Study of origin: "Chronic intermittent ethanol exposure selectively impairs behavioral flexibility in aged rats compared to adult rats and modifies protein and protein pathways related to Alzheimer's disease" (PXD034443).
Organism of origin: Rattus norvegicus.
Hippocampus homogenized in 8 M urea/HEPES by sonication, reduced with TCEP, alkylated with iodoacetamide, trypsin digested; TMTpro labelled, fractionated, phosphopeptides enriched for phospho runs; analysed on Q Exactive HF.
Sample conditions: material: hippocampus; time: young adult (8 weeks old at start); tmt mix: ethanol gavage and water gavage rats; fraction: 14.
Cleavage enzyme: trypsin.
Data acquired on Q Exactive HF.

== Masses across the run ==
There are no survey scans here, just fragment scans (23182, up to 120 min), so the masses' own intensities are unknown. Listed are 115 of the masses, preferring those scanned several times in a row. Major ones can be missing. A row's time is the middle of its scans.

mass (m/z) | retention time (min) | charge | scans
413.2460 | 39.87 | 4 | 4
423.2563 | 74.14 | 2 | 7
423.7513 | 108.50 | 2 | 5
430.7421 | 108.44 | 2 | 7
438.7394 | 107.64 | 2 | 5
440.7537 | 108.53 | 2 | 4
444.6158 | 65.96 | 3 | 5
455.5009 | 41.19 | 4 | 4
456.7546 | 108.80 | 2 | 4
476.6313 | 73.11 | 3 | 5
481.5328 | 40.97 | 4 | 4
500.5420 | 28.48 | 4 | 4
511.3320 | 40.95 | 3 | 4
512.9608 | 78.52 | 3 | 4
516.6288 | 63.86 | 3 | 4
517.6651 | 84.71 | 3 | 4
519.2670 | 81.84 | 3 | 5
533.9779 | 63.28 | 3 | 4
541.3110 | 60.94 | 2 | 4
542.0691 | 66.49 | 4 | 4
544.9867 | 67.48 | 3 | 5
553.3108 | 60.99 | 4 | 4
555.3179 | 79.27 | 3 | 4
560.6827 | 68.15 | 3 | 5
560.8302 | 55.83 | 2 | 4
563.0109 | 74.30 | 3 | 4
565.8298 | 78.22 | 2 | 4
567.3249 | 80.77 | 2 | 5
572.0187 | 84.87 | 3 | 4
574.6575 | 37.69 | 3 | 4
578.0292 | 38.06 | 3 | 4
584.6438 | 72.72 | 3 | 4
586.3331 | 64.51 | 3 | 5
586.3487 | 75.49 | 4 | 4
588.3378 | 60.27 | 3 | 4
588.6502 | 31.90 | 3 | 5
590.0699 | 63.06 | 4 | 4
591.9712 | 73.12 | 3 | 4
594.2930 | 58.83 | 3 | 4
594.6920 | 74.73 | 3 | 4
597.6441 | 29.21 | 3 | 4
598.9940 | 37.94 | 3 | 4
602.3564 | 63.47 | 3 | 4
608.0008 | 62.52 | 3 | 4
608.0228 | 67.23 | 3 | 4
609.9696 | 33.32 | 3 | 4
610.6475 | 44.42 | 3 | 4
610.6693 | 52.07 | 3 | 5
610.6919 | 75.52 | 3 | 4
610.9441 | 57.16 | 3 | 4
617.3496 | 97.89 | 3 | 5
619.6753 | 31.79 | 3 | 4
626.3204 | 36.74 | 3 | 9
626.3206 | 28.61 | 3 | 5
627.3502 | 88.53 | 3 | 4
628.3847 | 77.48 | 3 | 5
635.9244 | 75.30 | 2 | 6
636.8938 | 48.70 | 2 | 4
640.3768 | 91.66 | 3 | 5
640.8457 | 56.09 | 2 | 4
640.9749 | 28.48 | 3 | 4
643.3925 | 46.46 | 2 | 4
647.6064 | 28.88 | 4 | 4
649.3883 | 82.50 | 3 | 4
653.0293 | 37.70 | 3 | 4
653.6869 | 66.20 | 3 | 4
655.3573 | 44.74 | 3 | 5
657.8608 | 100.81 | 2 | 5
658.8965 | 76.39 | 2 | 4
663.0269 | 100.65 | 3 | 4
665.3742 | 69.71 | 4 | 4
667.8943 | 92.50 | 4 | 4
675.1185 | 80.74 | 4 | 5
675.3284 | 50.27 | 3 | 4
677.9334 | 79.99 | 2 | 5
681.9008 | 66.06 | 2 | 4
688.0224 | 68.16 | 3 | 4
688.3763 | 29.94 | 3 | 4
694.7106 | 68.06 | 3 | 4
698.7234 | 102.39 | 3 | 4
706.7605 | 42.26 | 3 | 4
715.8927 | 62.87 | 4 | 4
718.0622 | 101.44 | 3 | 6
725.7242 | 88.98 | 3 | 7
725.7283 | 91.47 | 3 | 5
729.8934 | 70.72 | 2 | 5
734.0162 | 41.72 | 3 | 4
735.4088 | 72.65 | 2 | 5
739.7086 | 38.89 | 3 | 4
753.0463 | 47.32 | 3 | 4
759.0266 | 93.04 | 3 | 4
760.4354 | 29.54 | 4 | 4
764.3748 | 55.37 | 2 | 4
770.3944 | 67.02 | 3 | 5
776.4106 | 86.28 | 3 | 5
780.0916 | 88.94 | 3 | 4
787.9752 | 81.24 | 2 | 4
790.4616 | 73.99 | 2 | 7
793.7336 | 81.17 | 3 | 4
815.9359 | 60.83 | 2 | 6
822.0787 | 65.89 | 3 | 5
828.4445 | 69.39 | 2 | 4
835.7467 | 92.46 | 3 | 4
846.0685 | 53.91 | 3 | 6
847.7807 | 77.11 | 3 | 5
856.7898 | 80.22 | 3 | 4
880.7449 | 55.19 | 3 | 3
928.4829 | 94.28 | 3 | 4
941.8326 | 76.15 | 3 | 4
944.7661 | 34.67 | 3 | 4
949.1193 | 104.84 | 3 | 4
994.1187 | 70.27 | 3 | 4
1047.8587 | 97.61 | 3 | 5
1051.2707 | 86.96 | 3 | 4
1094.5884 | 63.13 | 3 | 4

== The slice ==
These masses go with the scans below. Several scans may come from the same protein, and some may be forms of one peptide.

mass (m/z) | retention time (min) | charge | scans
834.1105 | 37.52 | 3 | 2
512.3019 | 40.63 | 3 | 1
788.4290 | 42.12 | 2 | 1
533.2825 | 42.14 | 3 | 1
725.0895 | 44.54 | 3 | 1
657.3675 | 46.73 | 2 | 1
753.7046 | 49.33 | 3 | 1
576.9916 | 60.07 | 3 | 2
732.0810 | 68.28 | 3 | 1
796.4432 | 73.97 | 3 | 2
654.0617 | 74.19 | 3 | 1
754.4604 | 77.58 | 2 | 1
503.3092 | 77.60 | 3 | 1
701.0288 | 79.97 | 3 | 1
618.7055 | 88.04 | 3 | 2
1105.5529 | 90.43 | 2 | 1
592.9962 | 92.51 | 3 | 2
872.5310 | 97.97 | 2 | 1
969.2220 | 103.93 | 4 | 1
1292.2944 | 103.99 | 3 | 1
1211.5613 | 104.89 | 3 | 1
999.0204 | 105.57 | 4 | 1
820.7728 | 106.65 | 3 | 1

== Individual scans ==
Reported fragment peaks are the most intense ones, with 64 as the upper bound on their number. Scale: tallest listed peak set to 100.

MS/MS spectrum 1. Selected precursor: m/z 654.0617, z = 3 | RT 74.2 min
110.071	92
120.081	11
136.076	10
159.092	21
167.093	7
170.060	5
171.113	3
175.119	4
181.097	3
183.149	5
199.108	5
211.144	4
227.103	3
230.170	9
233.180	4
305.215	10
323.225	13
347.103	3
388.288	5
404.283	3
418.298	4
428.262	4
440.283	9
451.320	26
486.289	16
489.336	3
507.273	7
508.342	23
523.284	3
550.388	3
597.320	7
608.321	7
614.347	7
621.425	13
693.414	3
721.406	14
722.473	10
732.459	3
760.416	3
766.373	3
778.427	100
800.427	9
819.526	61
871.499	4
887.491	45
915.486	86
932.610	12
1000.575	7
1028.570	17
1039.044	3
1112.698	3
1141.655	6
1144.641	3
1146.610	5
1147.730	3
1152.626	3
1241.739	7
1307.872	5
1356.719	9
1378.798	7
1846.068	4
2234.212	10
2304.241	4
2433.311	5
Annotated peaks: 451.320 (y1+ +K(+304.21)), 508.342 (y2+ +G), 621.425 (y3+ +L), 722.473 (y4+ +T), 819.526 (y5+ +P), 932.610 (y6+ +L), 507.273 (b2+ +(+304.21)-SD), 608.321 (b3+ +T), 721.406 (b4+ +L), 778.427 (b5+ +G), 915.486 (b6+ +H), 1028.570 (b7+ +I), 1141.655 (b8+ +L), 760.416 (b5-H2O+), 693.414 (a4+), 887.491 (a6+), 1000.575 (a7+), 171.113 (int LG), 181.097 (int PT-H2O), 183.149 (int LP-CO), 199.108 (int PT), 211.144 (int LP), 110.071 (imm(H)), 305.215 (tag ion)
Proposed sequence: (+304.21)-SDTLGHILPTLGK(+304.21), probability 0.99

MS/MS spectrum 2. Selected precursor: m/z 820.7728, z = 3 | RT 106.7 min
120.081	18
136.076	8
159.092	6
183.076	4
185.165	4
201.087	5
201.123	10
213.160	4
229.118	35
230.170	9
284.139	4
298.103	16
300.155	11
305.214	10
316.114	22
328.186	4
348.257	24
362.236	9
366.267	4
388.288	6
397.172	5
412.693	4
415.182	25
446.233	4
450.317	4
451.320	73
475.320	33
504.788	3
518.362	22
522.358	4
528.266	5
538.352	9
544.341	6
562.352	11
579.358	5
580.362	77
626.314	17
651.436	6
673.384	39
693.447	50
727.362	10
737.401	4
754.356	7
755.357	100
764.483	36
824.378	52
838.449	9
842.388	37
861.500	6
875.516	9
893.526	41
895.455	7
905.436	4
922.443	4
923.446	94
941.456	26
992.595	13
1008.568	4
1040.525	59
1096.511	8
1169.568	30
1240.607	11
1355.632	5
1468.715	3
Annotated peaks: 451.320 (y1+ +K(+304.21)), 580.362 (y2+ +E), 693.447 (y3+ +L), 764.483 (y4+ +A), 893.526 (y5+ +E), 992.595 (y6+ +V), 362.236 (b1+ +(+304.21)-G), 475.320 (b2+ +L), 626.314 (b3+ +C(+47.98)), 755.357 (b4+ +E), 842.388 (b5+ +S), 941.456 (b6+ +V), 1040.525 (b7+ +V), 1169.568 (b8+ +E), 1240.607 (b9+ +A), 1355.632 (b10+ +D), 1468.715 (b11+ +L), 562.352 (y2-H2O+), 875.516 (y5-H2O+), 544.341 (y7-H2O++), 824.378 (b5-H2O+), 923.446 (b6-H2O+), 727.362 (a4+), 183.076 (int EA-H2O), 185.165 (int LV-CO), 201.087 (int EA), 201.123 (int VE-CO), 213.160 (int LV), 229.118 (int VE), 298.103 (int EAD-H2O), 300.155 (int VEA), 316.114 (int EAD), 328.186 (int VVE), 415.182 (int VEAD), 305.214 (tag ion)
Proposed sequence: (+304.21)-GLC(+47.98)ESVVEADLVEALEK(+304.21), probability 0.90

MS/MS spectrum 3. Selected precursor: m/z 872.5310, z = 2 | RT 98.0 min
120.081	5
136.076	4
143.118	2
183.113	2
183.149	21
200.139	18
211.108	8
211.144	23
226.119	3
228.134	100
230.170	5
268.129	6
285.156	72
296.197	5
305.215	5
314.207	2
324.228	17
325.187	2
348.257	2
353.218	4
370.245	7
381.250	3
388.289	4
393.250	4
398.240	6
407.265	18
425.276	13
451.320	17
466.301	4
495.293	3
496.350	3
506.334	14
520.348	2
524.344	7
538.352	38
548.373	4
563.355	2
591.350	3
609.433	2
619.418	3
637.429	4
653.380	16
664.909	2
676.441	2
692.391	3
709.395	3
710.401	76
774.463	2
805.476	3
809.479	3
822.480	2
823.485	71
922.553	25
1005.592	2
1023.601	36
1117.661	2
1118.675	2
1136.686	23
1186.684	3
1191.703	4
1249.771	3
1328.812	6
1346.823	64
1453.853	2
Annotated peaks: 451.320 (y1+ +K(+304.21)), 538.352 (y2+ +S), 653.380 (y3+ +D), 710.401 (y4+ +G), 823.485 (y5+ +L), 922.553 (y6+ +V), 1023.601 (y7+ +T), 1136.686 (y8+ +L), 1249.771 (y9+ +I), 1346.823 (y10+ +P), 228.134 (b2+ +NL), 285.156 (b3+ +G), 398.240 (b4+ +I), 495.293 (b5+ +P), 692.391 (y4-H2O+), 1005.592 (y7-H2O+), 1118.675 (y8-H2O+), 1328.812 (y10-H2O+), 664.909 (y10-H2O++), 211.108 (b2-NH3+), 268.129 (b3-NH3+), 591.350 (b6-NH3+), 805.476 (b8-NH3+), 200.139 (a2+), 370.245 (a4+), 183.149 (int IP-CO), 211.144 (int IP), 296.197 (int LTV-H2O), 314.207 (int LTV), 324.228 (int IPI), 381.250 (int LGIP), 425.276 (int PILT), 524.344 (int PILTV), 637.429 (int PILTVL), 305.215 (tag ion)
Proposed sequence: NLGIPILTVLGDSK(+304.21), probability 0.99

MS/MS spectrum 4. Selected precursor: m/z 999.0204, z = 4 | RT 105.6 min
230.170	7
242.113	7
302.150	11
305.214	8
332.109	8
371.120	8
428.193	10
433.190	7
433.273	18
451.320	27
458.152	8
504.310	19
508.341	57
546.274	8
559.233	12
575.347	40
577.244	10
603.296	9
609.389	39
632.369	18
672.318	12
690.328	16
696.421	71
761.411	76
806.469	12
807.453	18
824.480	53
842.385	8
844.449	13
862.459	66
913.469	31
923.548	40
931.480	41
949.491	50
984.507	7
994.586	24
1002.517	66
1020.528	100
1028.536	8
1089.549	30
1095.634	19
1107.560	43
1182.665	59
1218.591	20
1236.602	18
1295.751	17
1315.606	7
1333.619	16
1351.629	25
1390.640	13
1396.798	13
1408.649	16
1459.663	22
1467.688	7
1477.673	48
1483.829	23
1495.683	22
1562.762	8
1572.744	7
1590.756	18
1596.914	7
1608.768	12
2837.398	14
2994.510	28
Annotated peaks: 451.320 (y1+ +K(+304.21)), 508.341 (y2+ +G), 609.389 (y3+ +T), 696.421 (y4+ +S), 824.480 (y5+ +Q), 923.548 (y6+ +V), 994.586 (y7+ +A), 1095.634 (y8+ +T), 1182.665 (y9+ +S), 1295.751 (y10+ +I), 1396.798 (y11+ +T), 1483.829 (y12+ +S), 1596.914 (y13+ +L), 433.273 (b1+ +(+304.21)-Q), 504.310 (b2+ +A), 575.347 (b3+ +A), 632.369 (b4+ +G), 761.411 (b5+ +E), 862.459 (b6+ +T), 949.491 (b7+ +S), 1020.528 (b8+ +A), 1107.560 (b9+ +S), 1236.602 (b10+ +E), 1351.629 (b11+ +N(+0.98)), 1408.649 (b12+ +G), 1495.683 (b13+ +S), 1608.768 (b14+ +L), 806.469 (y5-H2O+), 807.453 (y5-NH3+), 844.449 (b6-H2O+), 931.480 (b7-H2O+), 1002.517 (b8-H2O+), 1089.549 (b9-H2O+), 1218.591 (b10-H2O+), 1333.619 (b11-H2O+), 1390.640 (b12-H2O+), 1477.673 (b13-H2O+), 1590.756 (b14-H2O+), 1467.688 (a13+), 242.113 (int SGP), 302.150 (int GPF), 332.109 (int SEN(+0.98)), 433.190 (int PFGM), 546.274 (int PFGML), 305.214 (tag ion)
Proposed sequence: (+304.21)-QAAGETSASEN(+0.98)GSLLVSGPFGMLSTISTAVQSTGK(+304.21), probability 0.98

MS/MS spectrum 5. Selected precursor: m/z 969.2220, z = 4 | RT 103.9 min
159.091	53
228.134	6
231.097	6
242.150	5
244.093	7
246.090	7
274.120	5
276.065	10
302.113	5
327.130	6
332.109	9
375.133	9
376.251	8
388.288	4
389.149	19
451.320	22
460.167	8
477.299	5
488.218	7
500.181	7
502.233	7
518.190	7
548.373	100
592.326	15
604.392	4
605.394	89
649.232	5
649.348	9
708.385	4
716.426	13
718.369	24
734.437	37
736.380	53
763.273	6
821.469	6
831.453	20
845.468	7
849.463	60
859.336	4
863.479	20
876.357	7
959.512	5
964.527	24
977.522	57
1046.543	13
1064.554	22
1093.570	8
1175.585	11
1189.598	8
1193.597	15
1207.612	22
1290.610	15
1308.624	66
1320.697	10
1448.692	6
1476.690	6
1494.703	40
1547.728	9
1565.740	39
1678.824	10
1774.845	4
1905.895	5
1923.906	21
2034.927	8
Annotated peaks: 451.320 (y1+ +K(+304.21)), 548.373 (y2+ +P), 605.394 (y3+ +G), 734.437 (y4+ +E), 863.479 (y5+ +E), 964.527 (y6+ +T), 1093.570 (y7+ +E), 1207.612 (y8+ +N), 1320.697 (y9+ +I), 376.251 (b1+ +(+304.21)-A), 477.299 (b2+ +T), 592.326 (b3+ +D), 649.348 (b4+ +G), 736.380 (b5+ +S), 849.463 (b6+ +L), 977.522 (b7+ +Q), 1064.554 (b8+ +S), 1193.597 (b9+ +E), 1308.624 (b10+ +D), 1494.703 (b11+ +W), 1565.740 (b12+ +A), 1678.824 (b13+ +L), 1923.906 (b15+ +NM), 716.426 (y4-H2O+), 845.468 (y5-H2O+), 1189.598 (y8-H2O+), 708.385 (y10-H2O++), 718.369 (b5-H2O+), 831.453 (b6-H2O+), 959.512 (b7-H2O+), 1046.543 (b8-H2O+), 1175.585 (b9-H2O+), 1290.610 (b10-H2O+), 1476.690 (b11-H2O+), 1547.728 (b12-H2O+), 1774.845 (b14-H2O+), 1905.895 (b15-H2O+), 2034.927 (b16-H2O+), 821.469 (a6+), 228.134 (int LN), 231.097 (int ET), 242.150 (int LQ), 244.093 (int NE), 246.090 (int NM), 274.120 (int IC(+57.02)), 276.065 (int C(+57.02)D), 302.113 (int DW), 332.109 (int SED), 375.133 (int NME), 389.149 (int IC(+57.02)D), 460.167 (int QSED), 488.218 (int LNME), 502.233 (int IC(+57.02)DI), 518.190 (int SEDW), 159.091 (imm(W))
Proposed sequence: (+304.21)-ATDGSLQSEDWALNMEIC(+57.02)DIINETEEGPK(+304.21), probability 0.99

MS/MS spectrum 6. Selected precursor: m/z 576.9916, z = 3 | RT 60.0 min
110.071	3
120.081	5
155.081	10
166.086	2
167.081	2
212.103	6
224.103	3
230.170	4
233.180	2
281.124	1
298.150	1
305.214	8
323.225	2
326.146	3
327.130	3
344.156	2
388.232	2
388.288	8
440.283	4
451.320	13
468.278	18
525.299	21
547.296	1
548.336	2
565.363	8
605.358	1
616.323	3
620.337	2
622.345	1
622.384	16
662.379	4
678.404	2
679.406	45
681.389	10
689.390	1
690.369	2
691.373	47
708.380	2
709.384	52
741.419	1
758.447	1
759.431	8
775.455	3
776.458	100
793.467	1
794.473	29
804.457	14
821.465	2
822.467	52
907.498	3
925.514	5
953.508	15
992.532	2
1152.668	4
Annotated peaks: 451.320 (y1+ +K(+304.21)), 565.363 (y2+ +N), 622.384 (y3+ +G), 679.406 (y4+ +G), 776.458 (y5+ +P), 907.498 (y6+ +M), 468.278 (b1+ +(+304.21)-Y), 525.299 (b2+ +G), 709.384 (b4+ +PS), 822.467 (b5+ +L), 953.508 (b6+ +M), 548.336 (y2-NH3+), 605.358 (y3-NH3+), 662.379 (y4-NH3+), 759.431 (y5-NH3+), 691.373 (b4-H2O+), 804.457 (b5-H2O+), 440.283 (a1+), 681.389 (a4+), 794.473 (a5+), 925.514 (a6+), 155.081 (int GP), 212.103 (int PGG), 326.146 (int PGGN), 305.214 (tag ion)
Proposed sequence: (+304.21)-YGPSLMPGGNK(+304.21), probability 0.99

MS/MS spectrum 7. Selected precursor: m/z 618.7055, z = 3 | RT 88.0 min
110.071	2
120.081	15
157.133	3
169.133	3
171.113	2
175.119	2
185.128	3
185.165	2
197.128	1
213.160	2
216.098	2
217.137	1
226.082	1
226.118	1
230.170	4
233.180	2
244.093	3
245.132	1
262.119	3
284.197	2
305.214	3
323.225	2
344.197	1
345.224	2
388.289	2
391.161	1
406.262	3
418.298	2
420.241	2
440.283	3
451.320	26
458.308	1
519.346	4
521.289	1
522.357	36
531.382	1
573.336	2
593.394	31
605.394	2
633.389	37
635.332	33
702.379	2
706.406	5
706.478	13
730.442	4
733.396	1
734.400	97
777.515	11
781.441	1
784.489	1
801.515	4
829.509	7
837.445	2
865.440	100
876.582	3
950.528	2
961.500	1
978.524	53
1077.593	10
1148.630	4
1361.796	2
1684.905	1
Annotated peaks: 451.320 (y1+ +K(+304.21)), 522.357 (y2+ +A), 593.394 (y3+ +A), 706.478 (y4+ +L), 777.515 (y5+ +A), 876.582 (y6+ +V), 420.241 (b1+ +(+304.21)-D), 521.289 (b2+ +T), 635.332 (b3+ +N), 734.400 (b4+ +V), 865.440 (b5+ +M), 978.524 (b6+ +L), 1077.593 (b7+ +V), 1148.630 (b8+ +A), 961.500 (b6-NH3+), 706.406 (a4+), 837.445 (a5+), 950.528 (a6+), 157.133 (int AL-CO), 171.113 (int VA), 185.128 (int AL), 185.165 (int LV-CO), 213.160 (int LV), 216.098 (int TN), 217.137 (int ML-CO), 245.132 (int ML), 284.197 (int LVA), 305.214 (tag ion)
Proposed sequence: (+304.21)-DTNVMLVALAAK(+304.21), probability 0.99

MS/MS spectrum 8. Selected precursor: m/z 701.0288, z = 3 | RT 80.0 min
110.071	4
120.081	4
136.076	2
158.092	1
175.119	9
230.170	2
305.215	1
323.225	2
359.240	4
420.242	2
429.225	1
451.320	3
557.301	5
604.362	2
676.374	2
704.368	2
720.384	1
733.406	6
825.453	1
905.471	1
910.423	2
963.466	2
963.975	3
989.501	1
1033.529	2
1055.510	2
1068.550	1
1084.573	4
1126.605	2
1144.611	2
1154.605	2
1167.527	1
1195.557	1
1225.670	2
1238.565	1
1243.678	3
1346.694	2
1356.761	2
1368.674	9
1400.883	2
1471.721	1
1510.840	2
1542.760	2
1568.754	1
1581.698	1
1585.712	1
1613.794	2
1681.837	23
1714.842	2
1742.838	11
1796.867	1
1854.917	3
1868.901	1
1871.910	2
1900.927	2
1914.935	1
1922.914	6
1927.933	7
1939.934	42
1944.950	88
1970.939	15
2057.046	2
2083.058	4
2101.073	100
Annotated peaks: 175.119 (y1+ +R), 359.240 (y3+ +LA), 905.471 (y9+), 1033.529 (y10+ +Q), 1368.674 (y13+ +LAE(+21.98)), 1568.754 (y15+ +AE), 1681.837 (y16+ +L), 420.242 (b1+ +(+304.21)-D), 604.362 (b3+ +LA), 733.406 (b4+ +E), 1068.550 (b7+ +LAE(+21.98)), 1471.721 (b11+), 1542.760 (b12+ +A), 1613.794 (b13+ +A), 1742.838 (b14+ +E), 158.092 (y1-NH3+), 1167.527 (y11-NH3+), 1238.565 (y12-NH3+), 1714.842 (a14+), 2101.073 (prec+), 305.215 (tag ion)
Proposed sequence: (+304.21)-DLAELAEQSSTAAELAR + a sodium ion in place of a proton (+21.982 Da) (site open), probability 0.90

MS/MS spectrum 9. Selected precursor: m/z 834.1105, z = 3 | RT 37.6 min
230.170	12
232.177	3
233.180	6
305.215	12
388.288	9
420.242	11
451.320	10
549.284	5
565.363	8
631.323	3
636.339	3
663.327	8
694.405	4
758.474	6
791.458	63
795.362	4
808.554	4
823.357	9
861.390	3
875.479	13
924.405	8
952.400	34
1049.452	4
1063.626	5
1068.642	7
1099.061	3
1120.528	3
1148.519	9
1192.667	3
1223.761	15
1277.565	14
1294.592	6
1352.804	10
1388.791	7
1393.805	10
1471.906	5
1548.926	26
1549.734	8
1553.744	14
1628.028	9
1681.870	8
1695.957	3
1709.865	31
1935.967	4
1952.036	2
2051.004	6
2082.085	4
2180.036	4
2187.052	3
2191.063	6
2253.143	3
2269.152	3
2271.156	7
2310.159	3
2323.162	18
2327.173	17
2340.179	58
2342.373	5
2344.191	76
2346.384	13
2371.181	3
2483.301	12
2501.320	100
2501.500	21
Annotated peaks: 451.320 (y1+ +K(+304.21)), 565.363 (y2+ +N), 694.405 (y3+ +E), 791.458 (y4+ +P), 1223.761 (y5+ +K(+304.21)), 1352.804 (y6+ +E), 1548.926 (y8+ +PV), 1952.036 (y11+ +NC(+57.02)E), 420.242 (b1+ +(+304.21)-D), 549.284 (b2+ +E), 663.327 (b3+ +N), 823.357 (b4+ +C(+57.02)), 952.400 (b5+ +E), 1049.452 (b6+ +P), 1148.519 (b7+ +V), 1277.565 (b8+ +E), 1709.865 (b9+ +K(+304.21)), 1935.967 (b11+ +PE), 795.362 (a4+), 924.405 (a5+), 1120.528 (a7+), 1681.870 (a9+), 758.474 (int PVEK(+304.21)), 305.215 (tag ion)
Proposed sequence: (+304.21)-DENC(+57.02)EPVEK(+304.21)PENK(+304.21), probability 0.99

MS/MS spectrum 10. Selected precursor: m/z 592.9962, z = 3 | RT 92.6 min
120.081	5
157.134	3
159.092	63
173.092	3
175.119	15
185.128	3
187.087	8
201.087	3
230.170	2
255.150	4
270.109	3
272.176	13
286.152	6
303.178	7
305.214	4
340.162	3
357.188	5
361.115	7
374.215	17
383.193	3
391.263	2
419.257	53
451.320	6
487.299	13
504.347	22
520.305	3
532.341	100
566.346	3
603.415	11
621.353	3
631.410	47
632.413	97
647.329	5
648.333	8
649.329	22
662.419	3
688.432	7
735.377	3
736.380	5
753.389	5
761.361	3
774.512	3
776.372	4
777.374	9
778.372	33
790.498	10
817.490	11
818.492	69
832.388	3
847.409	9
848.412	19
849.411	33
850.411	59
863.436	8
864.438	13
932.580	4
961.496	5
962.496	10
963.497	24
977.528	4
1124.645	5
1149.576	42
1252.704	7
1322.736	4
Annotated peaks: 175.119 (y1+ +R), 303.178 (y2+ +Q), 374.215 (y3+ +A), 487.299 (y4+ +I), 647.329 (y5+ +C(+57.02)), 776.372 (y6+ +E), 847.409 (y7+ +A), 419.257 (b1+ +(+304.21)-N), 532.341 (b2+ +I), 631.410 (b3+ +V), 817.490 (b4+ +W), 286.152 (y2-NH3+), 357.188 (y3-NH3+), 391.263 (a1+), 504.347 (a2+), 603.415 (a3+), 361.115 (int AEC(+57.02)), 159.092 (imm(W)), 305.214 (tag ion)
Proposed sequence: (+304.21)-NIVWIAEC(+57.02)IAQR, probability 0.99

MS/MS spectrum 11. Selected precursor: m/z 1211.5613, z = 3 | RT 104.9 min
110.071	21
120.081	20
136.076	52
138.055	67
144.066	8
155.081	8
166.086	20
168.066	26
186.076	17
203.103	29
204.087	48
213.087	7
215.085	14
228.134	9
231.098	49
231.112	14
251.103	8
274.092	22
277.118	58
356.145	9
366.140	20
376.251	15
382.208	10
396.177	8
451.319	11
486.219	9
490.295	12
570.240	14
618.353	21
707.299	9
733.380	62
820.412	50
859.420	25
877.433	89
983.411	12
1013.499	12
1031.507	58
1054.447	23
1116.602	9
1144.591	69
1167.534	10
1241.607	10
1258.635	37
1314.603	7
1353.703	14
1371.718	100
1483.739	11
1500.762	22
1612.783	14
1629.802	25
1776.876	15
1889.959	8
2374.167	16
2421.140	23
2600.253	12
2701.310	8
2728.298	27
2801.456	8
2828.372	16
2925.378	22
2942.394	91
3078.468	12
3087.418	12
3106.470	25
Annotated peaks: 166.086 (y1+ +F), 396.177 (y3+ +TE), 376.251 (b1+ +(+304.21)-A), 490.295 (b2+ +N), 618.353 (b3+ +Q), 733.380 (b4+ +D), 820.412 (b5+ +S), 877.433 (b6+ +G), 1031.507 (b8+ +PG), 1144.591 (b9+ +L), 1258.635 (b10+ +N), 1371.718 (b11+ +L), 1500.762 (b12+ +E), 1629.802 (b13+ +E), 1776.876 (b14+ +F), 1889.959 (b15+ +I), 2374.167 (b19+), 2600.253 (b21+ +PE), 2828.372 (b23+ +EV), 3106.470 (b25+ +DY), 277.118 (y2-H2O+), 859.420 (b6-H2O+), 1013.499 (b8-H2O+), 1241.607 (b10-NH3+), 1353.703 (b11-H2O+), 1483.739 (b12-NH3+), 1612.783 (b13-NH3+), 2925.378 (b24-H2O+), 1116.602 (a9+), 3078.468 (a25+), 155.081 (int GP), 203.103 (int TE-CO), 213.087 (int TE-H2O), 228.134 (int LN), 231.098 (int TE), 356.145 (int PEE), 382.208 (int PGLN), 486.219 (int NLEE), 570.240 (int PEEVD), 110.071 (imm(H)), 120.081 (imm(F)), 136.076 (imm(Y))
Proposed sequence: (+304.21)-ANQDSGPGLNLEEFIAFEHPEEVDYMTEF, probability 0.99

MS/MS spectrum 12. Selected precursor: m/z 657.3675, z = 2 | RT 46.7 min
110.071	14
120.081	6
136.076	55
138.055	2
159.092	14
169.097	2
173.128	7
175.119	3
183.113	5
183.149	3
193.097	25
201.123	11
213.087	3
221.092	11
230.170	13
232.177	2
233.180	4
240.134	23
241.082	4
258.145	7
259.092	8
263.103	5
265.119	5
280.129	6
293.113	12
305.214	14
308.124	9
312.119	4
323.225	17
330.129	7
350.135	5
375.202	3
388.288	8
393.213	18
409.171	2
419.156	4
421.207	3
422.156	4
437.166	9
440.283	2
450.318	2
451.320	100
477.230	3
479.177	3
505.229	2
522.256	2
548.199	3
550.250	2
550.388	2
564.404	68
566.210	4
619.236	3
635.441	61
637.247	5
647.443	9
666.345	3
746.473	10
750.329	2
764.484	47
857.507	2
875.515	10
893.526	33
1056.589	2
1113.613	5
Annotated peaks: 451.320 (y1+ +K(+304.21)), 564.404 (y2+ +L), 635.441 (y3+ +A), 764.484 (y4+ +E), 893.526 (y5+ +E), 1056.589 (y6+ +Y), 1113.613 (y7+ +G), 201.123 (b2+ +LS), 258.145 (b3+ +G), 421.207 (b4+ +Y), 550.250 (b5+ +E), 750.329 (b7+ +EA), 746.473 (y4-H2O+), 875.515 (y5-H2O+), 183.113 (b2-H2O+), 240.134 (b3-H2O+), 173.128 (a2+), 393.213 (a4+), 522.256 (a5+), 193.097 (int GY-CO), 221.092 (int GY), 241.082 (int EE-H2O), 259.092 (int EE), 265.119 (int YE-CO), 293.113 (int YE), 308.124 (int SGY), 312.119 (int EEA-H2O), 330.129 (int EEA), 350.135 (int GYE), 422.156 (int YEE), 437.166 (int SGYE), 479.177 (int GYEE), 136.076 (imm(Y)), 305.214 (tag ion)
Proposed sequence: LSGYEEALK(+304.21), probability 0.99

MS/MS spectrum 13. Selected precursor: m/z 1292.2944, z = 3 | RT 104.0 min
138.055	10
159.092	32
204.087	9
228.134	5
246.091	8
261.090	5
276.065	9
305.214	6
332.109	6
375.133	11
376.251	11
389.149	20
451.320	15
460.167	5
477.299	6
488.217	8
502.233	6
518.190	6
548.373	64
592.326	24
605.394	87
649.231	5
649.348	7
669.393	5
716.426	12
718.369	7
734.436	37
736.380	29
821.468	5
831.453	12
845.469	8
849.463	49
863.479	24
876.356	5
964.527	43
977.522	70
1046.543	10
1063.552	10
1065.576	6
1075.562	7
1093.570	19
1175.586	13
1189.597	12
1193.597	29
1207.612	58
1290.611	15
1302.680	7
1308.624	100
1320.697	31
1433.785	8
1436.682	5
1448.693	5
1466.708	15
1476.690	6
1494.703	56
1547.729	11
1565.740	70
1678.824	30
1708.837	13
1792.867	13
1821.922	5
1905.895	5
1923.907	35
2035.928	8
Annotated peaks: 451.320 (y1+ +K(+304.21)), 548.373 (y2+ +P), 605.394 (y3+ +G), 734.436 (y4+ +E), 863.479 (y5+ +E), 964.527 (y6+ +T), 1093.570 (y7+ +E), 1207.612 (y8+ +N), 1320.697 (y9+ +I), 1433.785 (y10+ +I), 1708.837 (y12+ +C(+57.02)D), 1821.922 (y13+ +I), 376.251 (b1+ +(+304.21)-A), 477.299 (b2+ +T), 592.326 (b3+ +D), 649.348 (b4+ +G), 736.380 (b5+ +S), 849.463 (b6+ +L), 977.522 (b7+ +Q), 1193.597 (b9+ +SE), 1308.624 (b10+ +D), 1494.703 (b11+ +W), 1565.740 (b12+ +A), 1678.824 (b13+ +L), 1792.867 (b14+ +N), 1923.907 (b15+ +M), 716.426 (y4-H2O+), 845.469 (y5-H2O+), 1075.562 (y7-H2O+), 1189.597 (y8-H2O+), 1302.680 (y9-H2O+), 718.369 (b5-H2O+), 831.453 (b6-H2O+), 1046.543 (b8-H2O+), 1175.586 (b9-H2O+), 1290.611 (b10-H2O+), 1476.690 (b11-H2O+), 1547.729 (b12-H2O+), 1905.895 (b15-H2O+), 2035.928 (b16-NH3+), 821.468 (a6+), 1466.708 (a11+), 228.134 (int LN), 246.091 (int NM), 261.090 (int ME), 276.065 (int C(+57.02)D), 332.109 (int SED), 375.133 (int NME), 389.149 (int IC(+57.02)D), 460.167 (int QSED), 488.217 (int LNME), 502.233 (int IC(+57.02)DI), 518.190 (int SEDW), 159.092 (imm(W)), 305.214 (tag ion)
Proposed sequence: (+304.21)-ATDGSLQSEDWALNMEIC(+57.02)DIINETEEGPK(+304.21) via the M+1 peak, probability 0.99

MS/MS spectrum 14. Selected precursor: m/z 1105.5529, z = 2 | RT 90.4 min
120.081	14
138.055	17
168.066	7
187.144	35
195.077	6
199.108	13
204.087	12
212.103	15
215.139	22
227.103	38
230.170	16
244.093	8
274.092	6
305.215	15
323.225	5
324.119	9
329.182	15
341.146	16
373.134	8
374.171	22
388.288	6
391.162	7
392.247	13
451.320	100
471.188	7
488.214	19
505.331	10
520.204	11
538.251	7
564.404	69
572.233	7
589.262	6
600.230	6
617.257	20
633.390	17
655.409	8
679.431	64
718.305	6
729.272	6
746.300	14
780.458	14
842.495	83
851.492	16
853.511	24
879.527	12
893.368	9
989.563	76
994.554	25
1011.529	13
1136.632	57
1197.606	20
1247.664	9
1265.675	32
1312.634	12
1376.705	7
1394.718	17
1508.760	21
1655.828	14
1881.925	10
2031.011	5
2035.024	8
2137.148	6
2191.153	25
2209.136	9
Annotated peaks: 451.320 (y1+ +K(+304.21)), 564.404 (y2+ +I), 679.431 (y3+ +D), 842.495 (y4+ +Y), 989.563 (y5+ +F), 1136.632 (y6+ +F), 1265.675 (y7+ +E), 1394.718 (y8+ +E), 1508.760 (y9+ +N), 1655.828 (y10+ +F), 1881.925 (y12+ +PE), 215.139 (b2+ +TL), 329.182 (b3+ +N), 1247.664 (y7-H2O+), 1376.705 (y8-H2O+), 538.251 (b5-NH3+), 187.144 (a2+), 199.108 (int PE-CO), 212.103 (int NP), 227.103 (int PE), 244.093 (int NE), 341.146 (int NPE), 373.134 (int NEE), 374.171 (int PEF), 391.162 (int EFN), 488.214 (int NPEF), 520.204 (int EFNE), 617.257 (int PEFNE), 746.300 (int PEFNEE), 120.081 (imm(F)), 305.215 (tag ion)
Proposed sequence: TLNPEFNEEFFYDIK(+304.21), probability 0.99

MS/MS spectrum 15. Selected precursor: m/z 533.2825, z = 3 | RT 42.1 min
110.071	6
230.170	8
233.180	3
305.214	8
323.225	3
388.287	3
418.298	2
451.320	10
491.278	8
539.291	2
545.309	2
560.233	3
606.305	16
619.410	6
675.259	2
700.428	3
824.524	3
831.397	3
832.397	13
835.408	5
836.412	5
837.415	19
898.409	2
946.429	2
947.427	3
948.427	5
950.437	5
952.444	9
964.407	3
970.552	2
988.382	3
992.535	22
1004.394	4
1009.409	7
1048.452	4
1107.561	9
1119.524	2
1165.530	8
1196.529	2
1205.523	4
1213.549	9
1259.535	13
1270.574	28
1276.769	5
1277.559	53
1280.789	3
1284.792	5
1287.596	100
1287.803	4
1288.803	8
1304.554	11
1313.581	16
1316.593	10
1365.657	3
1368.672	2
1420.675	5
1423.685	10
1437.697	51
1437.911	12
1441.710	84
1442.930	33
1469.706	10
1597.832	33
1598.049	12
Annotated peaks: no assignments
Proposed sequence: unassigned

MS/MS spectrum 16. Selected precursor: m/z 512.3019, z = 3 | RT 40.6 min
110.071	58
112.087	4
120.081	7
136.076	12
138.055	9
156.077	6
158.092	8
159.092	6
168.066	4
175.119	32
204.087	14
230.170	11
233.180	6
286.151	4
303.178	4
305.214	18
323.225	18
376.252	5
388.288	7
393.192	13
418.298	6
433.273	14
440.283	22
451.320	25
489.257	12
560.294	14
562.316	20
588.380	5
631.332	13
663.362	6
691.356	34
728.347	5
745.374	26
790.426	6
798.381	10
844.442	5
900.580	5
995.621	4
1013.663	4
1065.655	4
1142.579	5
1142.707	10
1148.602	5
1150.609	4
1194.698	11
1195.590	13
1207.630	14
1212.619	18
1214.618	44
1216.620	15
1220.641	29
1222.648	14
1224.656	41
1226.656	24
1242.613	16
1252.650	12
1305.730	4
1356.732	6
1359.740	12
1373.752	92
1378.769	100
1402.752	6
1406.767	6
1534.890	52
Annotated peaks: 175.119 (y1+ +R), 393.192 (y3+ +SM), 798.381 (y6+ +YLE), 900.580 (b2+ +(+304.21)-K(+304.21)Y), 1013.663 (b3+ +L), 1142.707 (b4+ +E), 158.092 (y1-NH3+), 1534.890 (prec+), 112.087 (imm(R-NH3)), 136.076 (imm(Y)), 305.214 (tag ion)
Proposed sequence: (+304.21)-K(+304.21)YLESMR, probability 0.65; alternatively (+304.21)-AGALRARMTQR, probability 0.15; alternatively other, probability 0.20
More than one peptide fits the precursor and some of the fragments.

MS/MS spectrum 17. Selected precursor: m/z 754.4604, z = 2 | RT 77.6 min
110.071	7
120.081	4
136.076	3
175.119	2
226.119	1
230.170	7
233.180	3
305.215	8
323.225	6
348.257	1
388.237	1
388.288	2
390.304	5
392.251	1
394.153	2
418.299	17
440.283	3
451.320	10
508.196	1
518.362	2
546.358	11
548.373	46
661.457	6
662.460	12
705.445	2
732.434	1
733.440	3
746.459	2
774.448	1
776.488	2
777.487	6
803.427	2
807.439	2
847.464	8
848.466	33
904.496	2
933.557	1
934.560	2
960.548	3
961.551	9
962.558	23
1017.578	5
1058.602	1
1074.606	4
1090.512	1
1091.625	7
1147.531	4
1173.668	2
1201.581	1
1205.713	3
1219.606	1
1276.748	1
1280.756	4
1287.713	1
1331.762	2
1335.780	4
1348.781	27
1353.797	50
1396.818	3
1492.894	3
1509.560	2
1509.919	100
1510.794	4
Annotated peaks: 451.320 (y1+ +K(+304.21)), 548.373 (y2+ +P), 661.457 (y3+ +L), 776.488 (y4+ +D), 962.558 (y5+ +W), 418.299 (b1+ +(+304.21)-L), 546.358 (b2+ +Q), 732.434 (b3+ +W), 847.464 (b4+ +D), 960.548 (b5+ +L), 390.304 (a1+), 518.362 (a2+), 305.215 (tag ion)
Proposed sequence: (+304.21)-LQWDLPK(+304.21), probability 0.99

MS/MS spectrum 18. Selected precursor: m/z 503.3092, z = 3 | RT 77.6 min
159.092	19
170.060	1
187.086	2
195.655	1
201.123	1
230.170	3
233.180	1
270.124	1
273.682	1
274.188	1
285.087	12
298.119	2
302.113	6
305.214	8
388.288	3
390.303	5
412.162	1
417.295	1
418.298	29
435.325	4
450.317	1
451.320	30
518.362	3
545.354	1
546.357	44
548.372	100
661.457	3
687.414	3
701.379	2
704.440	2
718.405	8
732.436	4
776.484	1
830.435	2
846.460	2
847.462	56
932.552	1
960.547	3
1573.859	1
The same neutral mass as scan 17, at another charge and at about the same time. The peaks in common include that scan's b2+, b3+, b4+, b5+, y1+, y2+, y3+ and y4+.
Annotated peaks: 451.320 (y1+ +K(+304.21)), 548.372 (y2+ +P), 661.457 (y3+ +L), 776.484 (y4+ +D), 418.298 (b1+ +(+304.21)-L), 546.357 (b2+ +Q), 732.436 (b3+ +W), 847.462 (b4+ +D), 960.547 (b5+ +L), 830.435 (b4-NH3+), 390.303 (a1+), 518.362 (a2+), 704.440 (a3+), 932.552 (a5+), 302.113 (int WD), 159.092 (imm(W)), 305.214 (tag ion)
Proposed sequence: (+304.21)-LQWDLPK(+304.21), probability 0.99

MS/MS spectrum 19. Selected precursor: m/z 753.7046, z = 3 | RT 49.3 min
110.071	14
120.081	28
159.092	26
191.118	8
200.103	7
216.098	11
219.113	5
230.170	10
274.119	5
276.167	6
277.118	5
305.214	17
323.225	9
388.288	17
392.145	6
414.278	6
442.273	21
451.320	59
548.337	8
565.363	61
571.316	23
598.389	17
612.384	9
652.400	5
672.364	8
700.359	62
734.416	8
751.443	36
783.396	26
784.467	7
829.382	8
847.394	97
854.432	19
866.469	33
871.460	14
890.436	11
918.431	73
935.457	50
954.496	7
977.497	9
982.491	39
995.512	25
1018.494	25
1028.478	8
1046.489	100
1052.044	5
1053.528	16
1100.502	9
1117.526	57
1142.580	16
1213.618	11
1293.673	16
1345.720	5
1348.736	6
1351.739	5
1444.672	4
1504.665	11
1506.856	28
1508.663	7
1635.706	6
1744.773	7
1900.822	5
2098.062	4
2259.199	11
Annotated peaks: 451.320 (y1+ +K(+304.21)), 565.363 (y2+ +N), 751.443 (y3+ +W), 866.469 (y4+ +D), 995.512 (y5+ +E), 1142.580 (y6+ +F), 1213.618 (y7+ +A), 442.273 (b1+ +(+304.21)-H), 571.316 (b2+ +E), 700.359 (b3+ +E), 847.394 (b4+ +M(+15.99)), 918.431 (b5+ +A), 1046.489 (b6+ +Q), 1117.526 (b7+ +A), 1508.663 (b10+ +FED), 548.337 (y2-NH3+), 734.416 (y3-NH3+), 977.497 (y5-H2O+), 783.396 (b4-CH4SO+), 829.382 (b4-H2O+), 854.432 (b5-CH4SO+), 982.491 (b6-CH4SO+), 1028.478 (b6-H2O+), 1053.528 (b7-CH4SO+), 1100.502 (b7-NH3+), 1444.672 (b10-CH4SO+), 414.278 (a1+), 672.364 (a3+), 890.436 (a5+), 1018.494 (a6+), 191.118 (int AF-CO), 200.103 (int AQ), 219.113 (int AF), 277.118 (int FE), 392.145 (int FED), 110.071 (imm(H)), 120.081 (imm(F)), 159.092 (imm(W)), 305.214 (tag ion)
Proposed sequence: (+304.21)-HEEM(+15.99)AQAFEDWNK(+304.21), probability 0.99

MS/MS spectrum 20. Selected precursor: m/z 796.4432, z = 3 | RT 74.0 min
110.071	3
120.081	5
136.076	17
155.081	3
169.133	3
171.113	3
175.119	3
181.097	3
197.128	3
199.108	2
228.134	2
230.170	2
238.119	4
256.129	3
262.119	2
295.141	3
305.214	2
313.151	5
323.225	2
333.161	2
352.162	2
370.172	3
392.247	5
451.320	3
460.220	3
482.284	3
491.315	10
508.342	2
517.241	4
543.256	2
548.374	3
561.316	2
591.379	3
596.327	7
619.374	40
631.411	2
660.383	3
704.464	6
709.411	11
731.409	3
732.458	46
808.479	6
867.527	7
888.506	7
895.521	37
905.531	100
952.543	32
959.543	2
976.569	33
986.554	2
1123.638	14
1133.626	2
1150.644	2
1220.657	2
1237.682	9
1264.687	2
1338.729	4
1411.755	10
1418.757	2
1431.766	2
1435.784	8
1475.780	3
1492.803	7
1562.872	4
Annotated peaks: 175.119 (y1+ +R), 482.284 (y4+ +HVA), 596.327 (y5+ +N), 709.411 (y6+ +I), 808.479 (y7+ +V), 905.531 (y8+ +P), 976.569 (y9+ +A), 1123.638 (y10+ +F), 1237.682 (y11+ +N), 1338.729 (y12+ +T), 1435.784 (y13+ +P), 1492.803 (y14+ +G), 392.247 (b1+ +(+304.21)-S), 491.315 (b2+ +V), 619.374 (b3+ +Q), 732.458 (b4+ +L), 895.521 (b5+ +Y), 952.543 (b6+ +G), 1150.644 (b8+ +PT), 1264.687 (b9+ +N), 1411.755 (b10+ +F), 888.506 (y8-NH3+), 959.543 (y9-NH3+), 1220.657 (y11-NH3+), 1418.757 (y13-NH3+), 1475.780 (y14-NH3+), 1133.626 (b8-NH3+), 591.379 (a3+), 704.464 (a4+), 867.527 (a5+), 155.081 (int GP), 169.133 (int PV-CO), 171.113 (int VA), 181.097 (int PT-H2O), 197.128 (int PV), 199.108 (int PT), 228.134 (int VQ), 238.119 (int GPT-H2O), 256.129 (int GPT), 262.119 (int NF), 295.141 (int PTN-H2O), 313.151 (int PTN), 370.172 (int GPTN), 460.220 (int PTNF), 561.316 (int PVINH), 660.383 (int PVINHV), 110.071 (imm(H)), 120.081 (imm(F)), 136.076 (imm(Y)), 305.214 (tag ion)
Proposed sequence: (+304.21)-SVQLYGPTNFAPVINHVAR, probability 0.99

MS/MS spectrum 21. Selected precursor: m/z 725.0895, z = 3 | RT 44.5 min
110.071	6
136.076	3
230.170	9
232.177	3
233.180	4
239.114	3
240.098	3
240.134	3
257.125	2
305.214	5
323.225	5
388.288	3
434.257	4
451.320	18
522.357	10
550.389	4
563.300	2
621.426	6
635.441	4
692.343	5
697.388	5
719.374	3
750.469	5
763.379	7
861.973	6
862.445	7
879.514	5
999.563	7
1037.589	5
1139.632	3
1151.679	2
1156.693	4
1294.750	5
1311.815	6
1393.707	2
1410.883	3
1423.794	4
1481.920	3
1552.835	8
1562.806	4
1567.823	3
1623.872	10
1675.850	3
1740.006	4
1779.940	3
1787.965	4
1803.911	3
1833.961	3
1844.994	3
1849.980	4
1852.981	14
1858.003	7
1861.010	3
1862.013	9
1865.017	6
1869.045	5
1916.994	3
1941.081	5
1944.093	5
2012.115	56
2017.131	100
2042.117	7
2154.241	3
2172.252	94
Annotated peaks: 451.320 (y1+ +K(+304.21)), 550.389 (y2+ +V), 621.426 (y3+ +A), 750.469 (y4+ +E), 879.514 (y5+ +E), 1311.815 (y6+ +K(+304.21)), 1410.883 (y7+ +V), 1481.920 (y8+ +A), 1740.006 (y10+ +EE), 434.257 (b1+ +(+304.21)-E), 563.300 (b2+ +E), 692.343 (b3+ +E), 763.379 (b4+ +A), 862.445 (b5+ +V), 1294.750 (b6+ +K(+304.21)), 1423.794 (b7+ +E), 1552.835 (b8+ +E), 1623.872 (b9+ +A), 861.973 (b10++ +V), 305.214 (tag ion)
Proposed sequence: (+304.21)-EEEAVK(+304.21)EEAVK(+304.21), probability 0.99

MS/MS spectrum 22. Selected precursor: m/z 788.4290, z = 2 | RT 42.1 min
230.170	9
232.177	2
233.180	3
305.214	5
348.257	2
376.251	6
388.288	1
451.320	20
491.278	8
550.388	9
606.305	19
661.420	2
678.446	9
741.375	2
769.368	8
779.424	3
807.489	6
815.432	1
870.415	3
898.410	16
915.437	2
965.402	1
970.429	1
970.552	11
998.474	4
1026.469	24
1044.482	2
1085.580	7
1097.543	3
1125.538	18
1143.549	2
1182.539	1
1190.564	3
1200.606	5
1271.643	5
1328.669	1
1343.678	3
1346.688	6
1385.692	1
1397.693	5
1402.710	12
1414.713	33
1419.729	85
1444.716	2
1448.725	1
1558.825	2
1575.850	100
Annotated peaks: 451.320 (y1+ +K(+304.21)), 550.388 (y2+ +V), 678.446 (y3+ +Q), 807.489 (y4+ +E), 970.552 (y5+ +Y), 1085.580 (y6+ +D), 1200.606 (y7+ +D), 376.251 (b1+ +(+304.21)-A), 491.278 (b2+ +D), 606.305 (b3+ +D), 769.368 (b4+ +Y), 898.410 (b5+ +E), 1026.469 (b6+ +Q), 1125.538 (b7+ +V), 661.420 (y3-NH3+), 348.257 (a1+), 741.375 (a4+), 870.415 (a5+), 998.474 (a6+), 1097.543 (a7+), 779.424 (prec-H2O++), 1575.850 (prec+), 305.214 (tag ion)
Proposed sequence: (+304.21)-ADDYEQVK(+304.21), probability 0.99

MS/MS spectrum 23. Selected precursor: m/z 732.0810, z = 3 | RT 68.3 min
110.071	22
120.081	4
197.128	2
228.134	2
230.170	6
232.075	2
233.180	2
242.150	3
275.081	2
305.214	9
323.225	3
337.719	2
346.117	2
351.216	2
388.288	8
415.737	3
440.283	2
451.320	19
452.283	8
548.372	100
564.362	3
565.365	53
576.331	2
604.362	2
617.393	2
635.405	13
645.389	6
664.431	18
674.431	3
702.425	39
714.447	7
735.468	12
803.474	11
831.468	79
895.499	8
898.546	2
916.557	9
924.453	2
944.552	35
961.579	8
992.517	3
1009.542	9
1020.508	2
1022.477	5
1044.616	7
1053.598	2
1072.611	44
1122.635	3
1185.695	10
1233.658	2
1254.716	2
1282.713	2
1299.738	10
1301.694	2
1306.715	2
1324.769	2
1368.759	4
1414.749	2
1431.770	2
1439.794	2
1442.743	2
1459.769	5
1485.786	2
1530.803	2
Annotated peaks: 451.320 (y1+ +K(+304.21)), 664.431 (y3+ +VN), 735.468 (y4+ +A), 895.499 (y5+ +C(+57.02)), 1009.542 (y6+ +N), 1122.635 (y7+ +L), 452.283 (b1+ +(+304.21)-F), 565.365 (b2+ +L), 702.425 (b3+ +H), 831.468 (b4+ +E), 944.552 (b5+ +I), 1072.611 (b6+ +Q), 1185.695 (b7+ +L), 1299.738 (b8+ +N), 1459.769 (b9+ +C(+57.02)), 1530.803 (b10+ +A), 992.517 (y6-NH3+), 1233.658 (y8-NH3+), 1282.713 (b8-NH3+), 1442.743 (b9-NH3+), 674.431 (a3+), 803.474 (a4+), 916.557 (a5+), 1044.616 (a6+), 1431.770 (a9+), 228.134 (int LN), 232.075 (int C(+57.02)A), 242.150 (int IQ), 275.081 (int NC(+57.02)), 346.117 (int NC(+57.02)A), 110.071 (imm(H)), 120.081 (imm(F)), 305.214 (tag ion)
Proposed sequence: (+304.21)-FLHEIQLNC(+57.02)AVNK(+304.21), probability 0.99

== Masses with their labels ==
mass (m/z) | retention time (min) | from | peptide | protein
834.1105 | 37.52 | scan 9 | (+304.21)-DENC(+57.02)EPVEK(+304.21)PENK(+304.21) | Fam114a2
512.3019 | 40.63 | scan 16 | (+304.21)-K(+304.21)YLESMR (uncertain) | Cpt1c, if the peptide is right
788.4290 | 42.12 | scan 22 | (+304.21)-ADDYEQVK(+304.21) | Atp6v0d1
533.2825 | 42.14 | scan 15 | unassigned | -
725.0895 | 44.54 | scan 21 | (+304.21)-EEEAVK(+304.21)EEAVK(+304.21) | Ccar2
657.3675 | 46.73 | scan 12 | LSGYEEALK(+304.21) | Ckap5
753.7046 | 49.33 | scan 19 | (+304.21)-HEEM(+15.99)AQAFEDWNK(+304.21) | Pgd
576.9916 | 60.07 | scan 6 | (+304.21)-YGPSLMPGGNK(+304.21) | Pgd
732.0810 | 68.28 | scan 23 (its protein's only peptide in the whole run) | (+304.21)-FLHEIQLNC(+57.02)AVNK(+304.21) | Arhgap25 (rests on one peptide)
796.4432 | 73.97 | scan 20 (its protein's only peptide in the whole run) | (+304.21)-SVQLYGPTNFAPVINHVAR | Cpne8 (rests on one peptide)
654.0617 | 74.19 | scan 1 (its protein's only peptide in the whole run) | (+304.21)-SDTLGHILPTLGK(+304.21) | Lpin1 (rests on one peptide)
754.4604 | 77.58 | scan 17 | (+304.21)-LQWDLPK(+304.21) | Cpt1c
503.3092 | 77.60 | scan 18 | (+304.21)-LQWDLPK(+304.21) | Cpt1c
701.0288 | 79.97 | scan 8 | (+304.21)-DLAELAEQSSTAAELAR plus a sodium ion in place of a proton (+21.982 Da), site not determined | Mpp2
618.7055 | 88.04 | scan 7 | (+304.21)-DTNVMLVALAAK(+304.21) | Ckap5
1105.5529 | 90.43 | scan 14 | TLNPEFNEEFFYDIK(+304.21) | Rph3a
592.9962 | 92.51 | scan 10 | (+304.21)-NIVWIAEC(+57.02)IAQR | Atp6v0d1
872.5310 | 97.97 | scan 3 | NLGIPILTVLGDSK(+304.21) | Ckap5
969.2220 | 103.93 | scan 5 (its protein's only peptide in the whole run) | (+304.21)-ATDGSLQSEDWALNMEIC(+57.02)DIINETEEGPK(+304.21) | Tom1 (rests on one peptide)
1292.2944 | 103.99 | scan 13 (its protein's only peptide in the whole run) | (+304.21)-ATDGSLQSEDWALNMEIC(+57.02)DIINETEEGPK(+304.21) via the M+1 peak | Tom1 (rests on one peptide)
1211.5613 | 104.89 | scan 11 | (+304.21)-ANQDSGPGLNLEEFIAFEHPEEVDYMTEF | Rcn2
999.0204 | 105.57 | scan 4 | (+304.21)-QAAGETSASEN(+0.98)GSLLVSGPFGMLSTISTAVQSTGK(+304.21) | Fam114a2
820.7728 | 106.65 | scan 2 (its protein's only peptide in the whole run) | (+304.21)-GLC(+47.98)ESVVEADLVEALEK(+304.21) | Hnrnpll (rests on one peptide)

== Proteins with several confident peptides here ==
- Scans 3, 7 and 12: 3 peptides of Cytoskeleton-associated protein 5 (Ckap5, A0A8I6ALB1). These scans cover residues 25-33, 331-342 and 941-954 of its 2040 residues.
- Scans 4 and 9: 2 peptides of Family with sequence similarity 114, member A2 (Fam114a2, A0ABK0LAK6). These scans cover residues 29-41 and 131-165 of its 499 residues.
- Scans 6 and 19: 2 peptides of 6-phosphogluconate dehydrogenase, decarboxylating (Pgd, P85968). These scans cover residues 137-147 and 213-225 of its 483 residues.
- Scans 10 and 22: 2 peptides of ATPase H+ transporting V0 subunit D1 (Atp6v0d1, F7FFW7). These scans cover residues 320-327 and 390-401 of its 413 residues.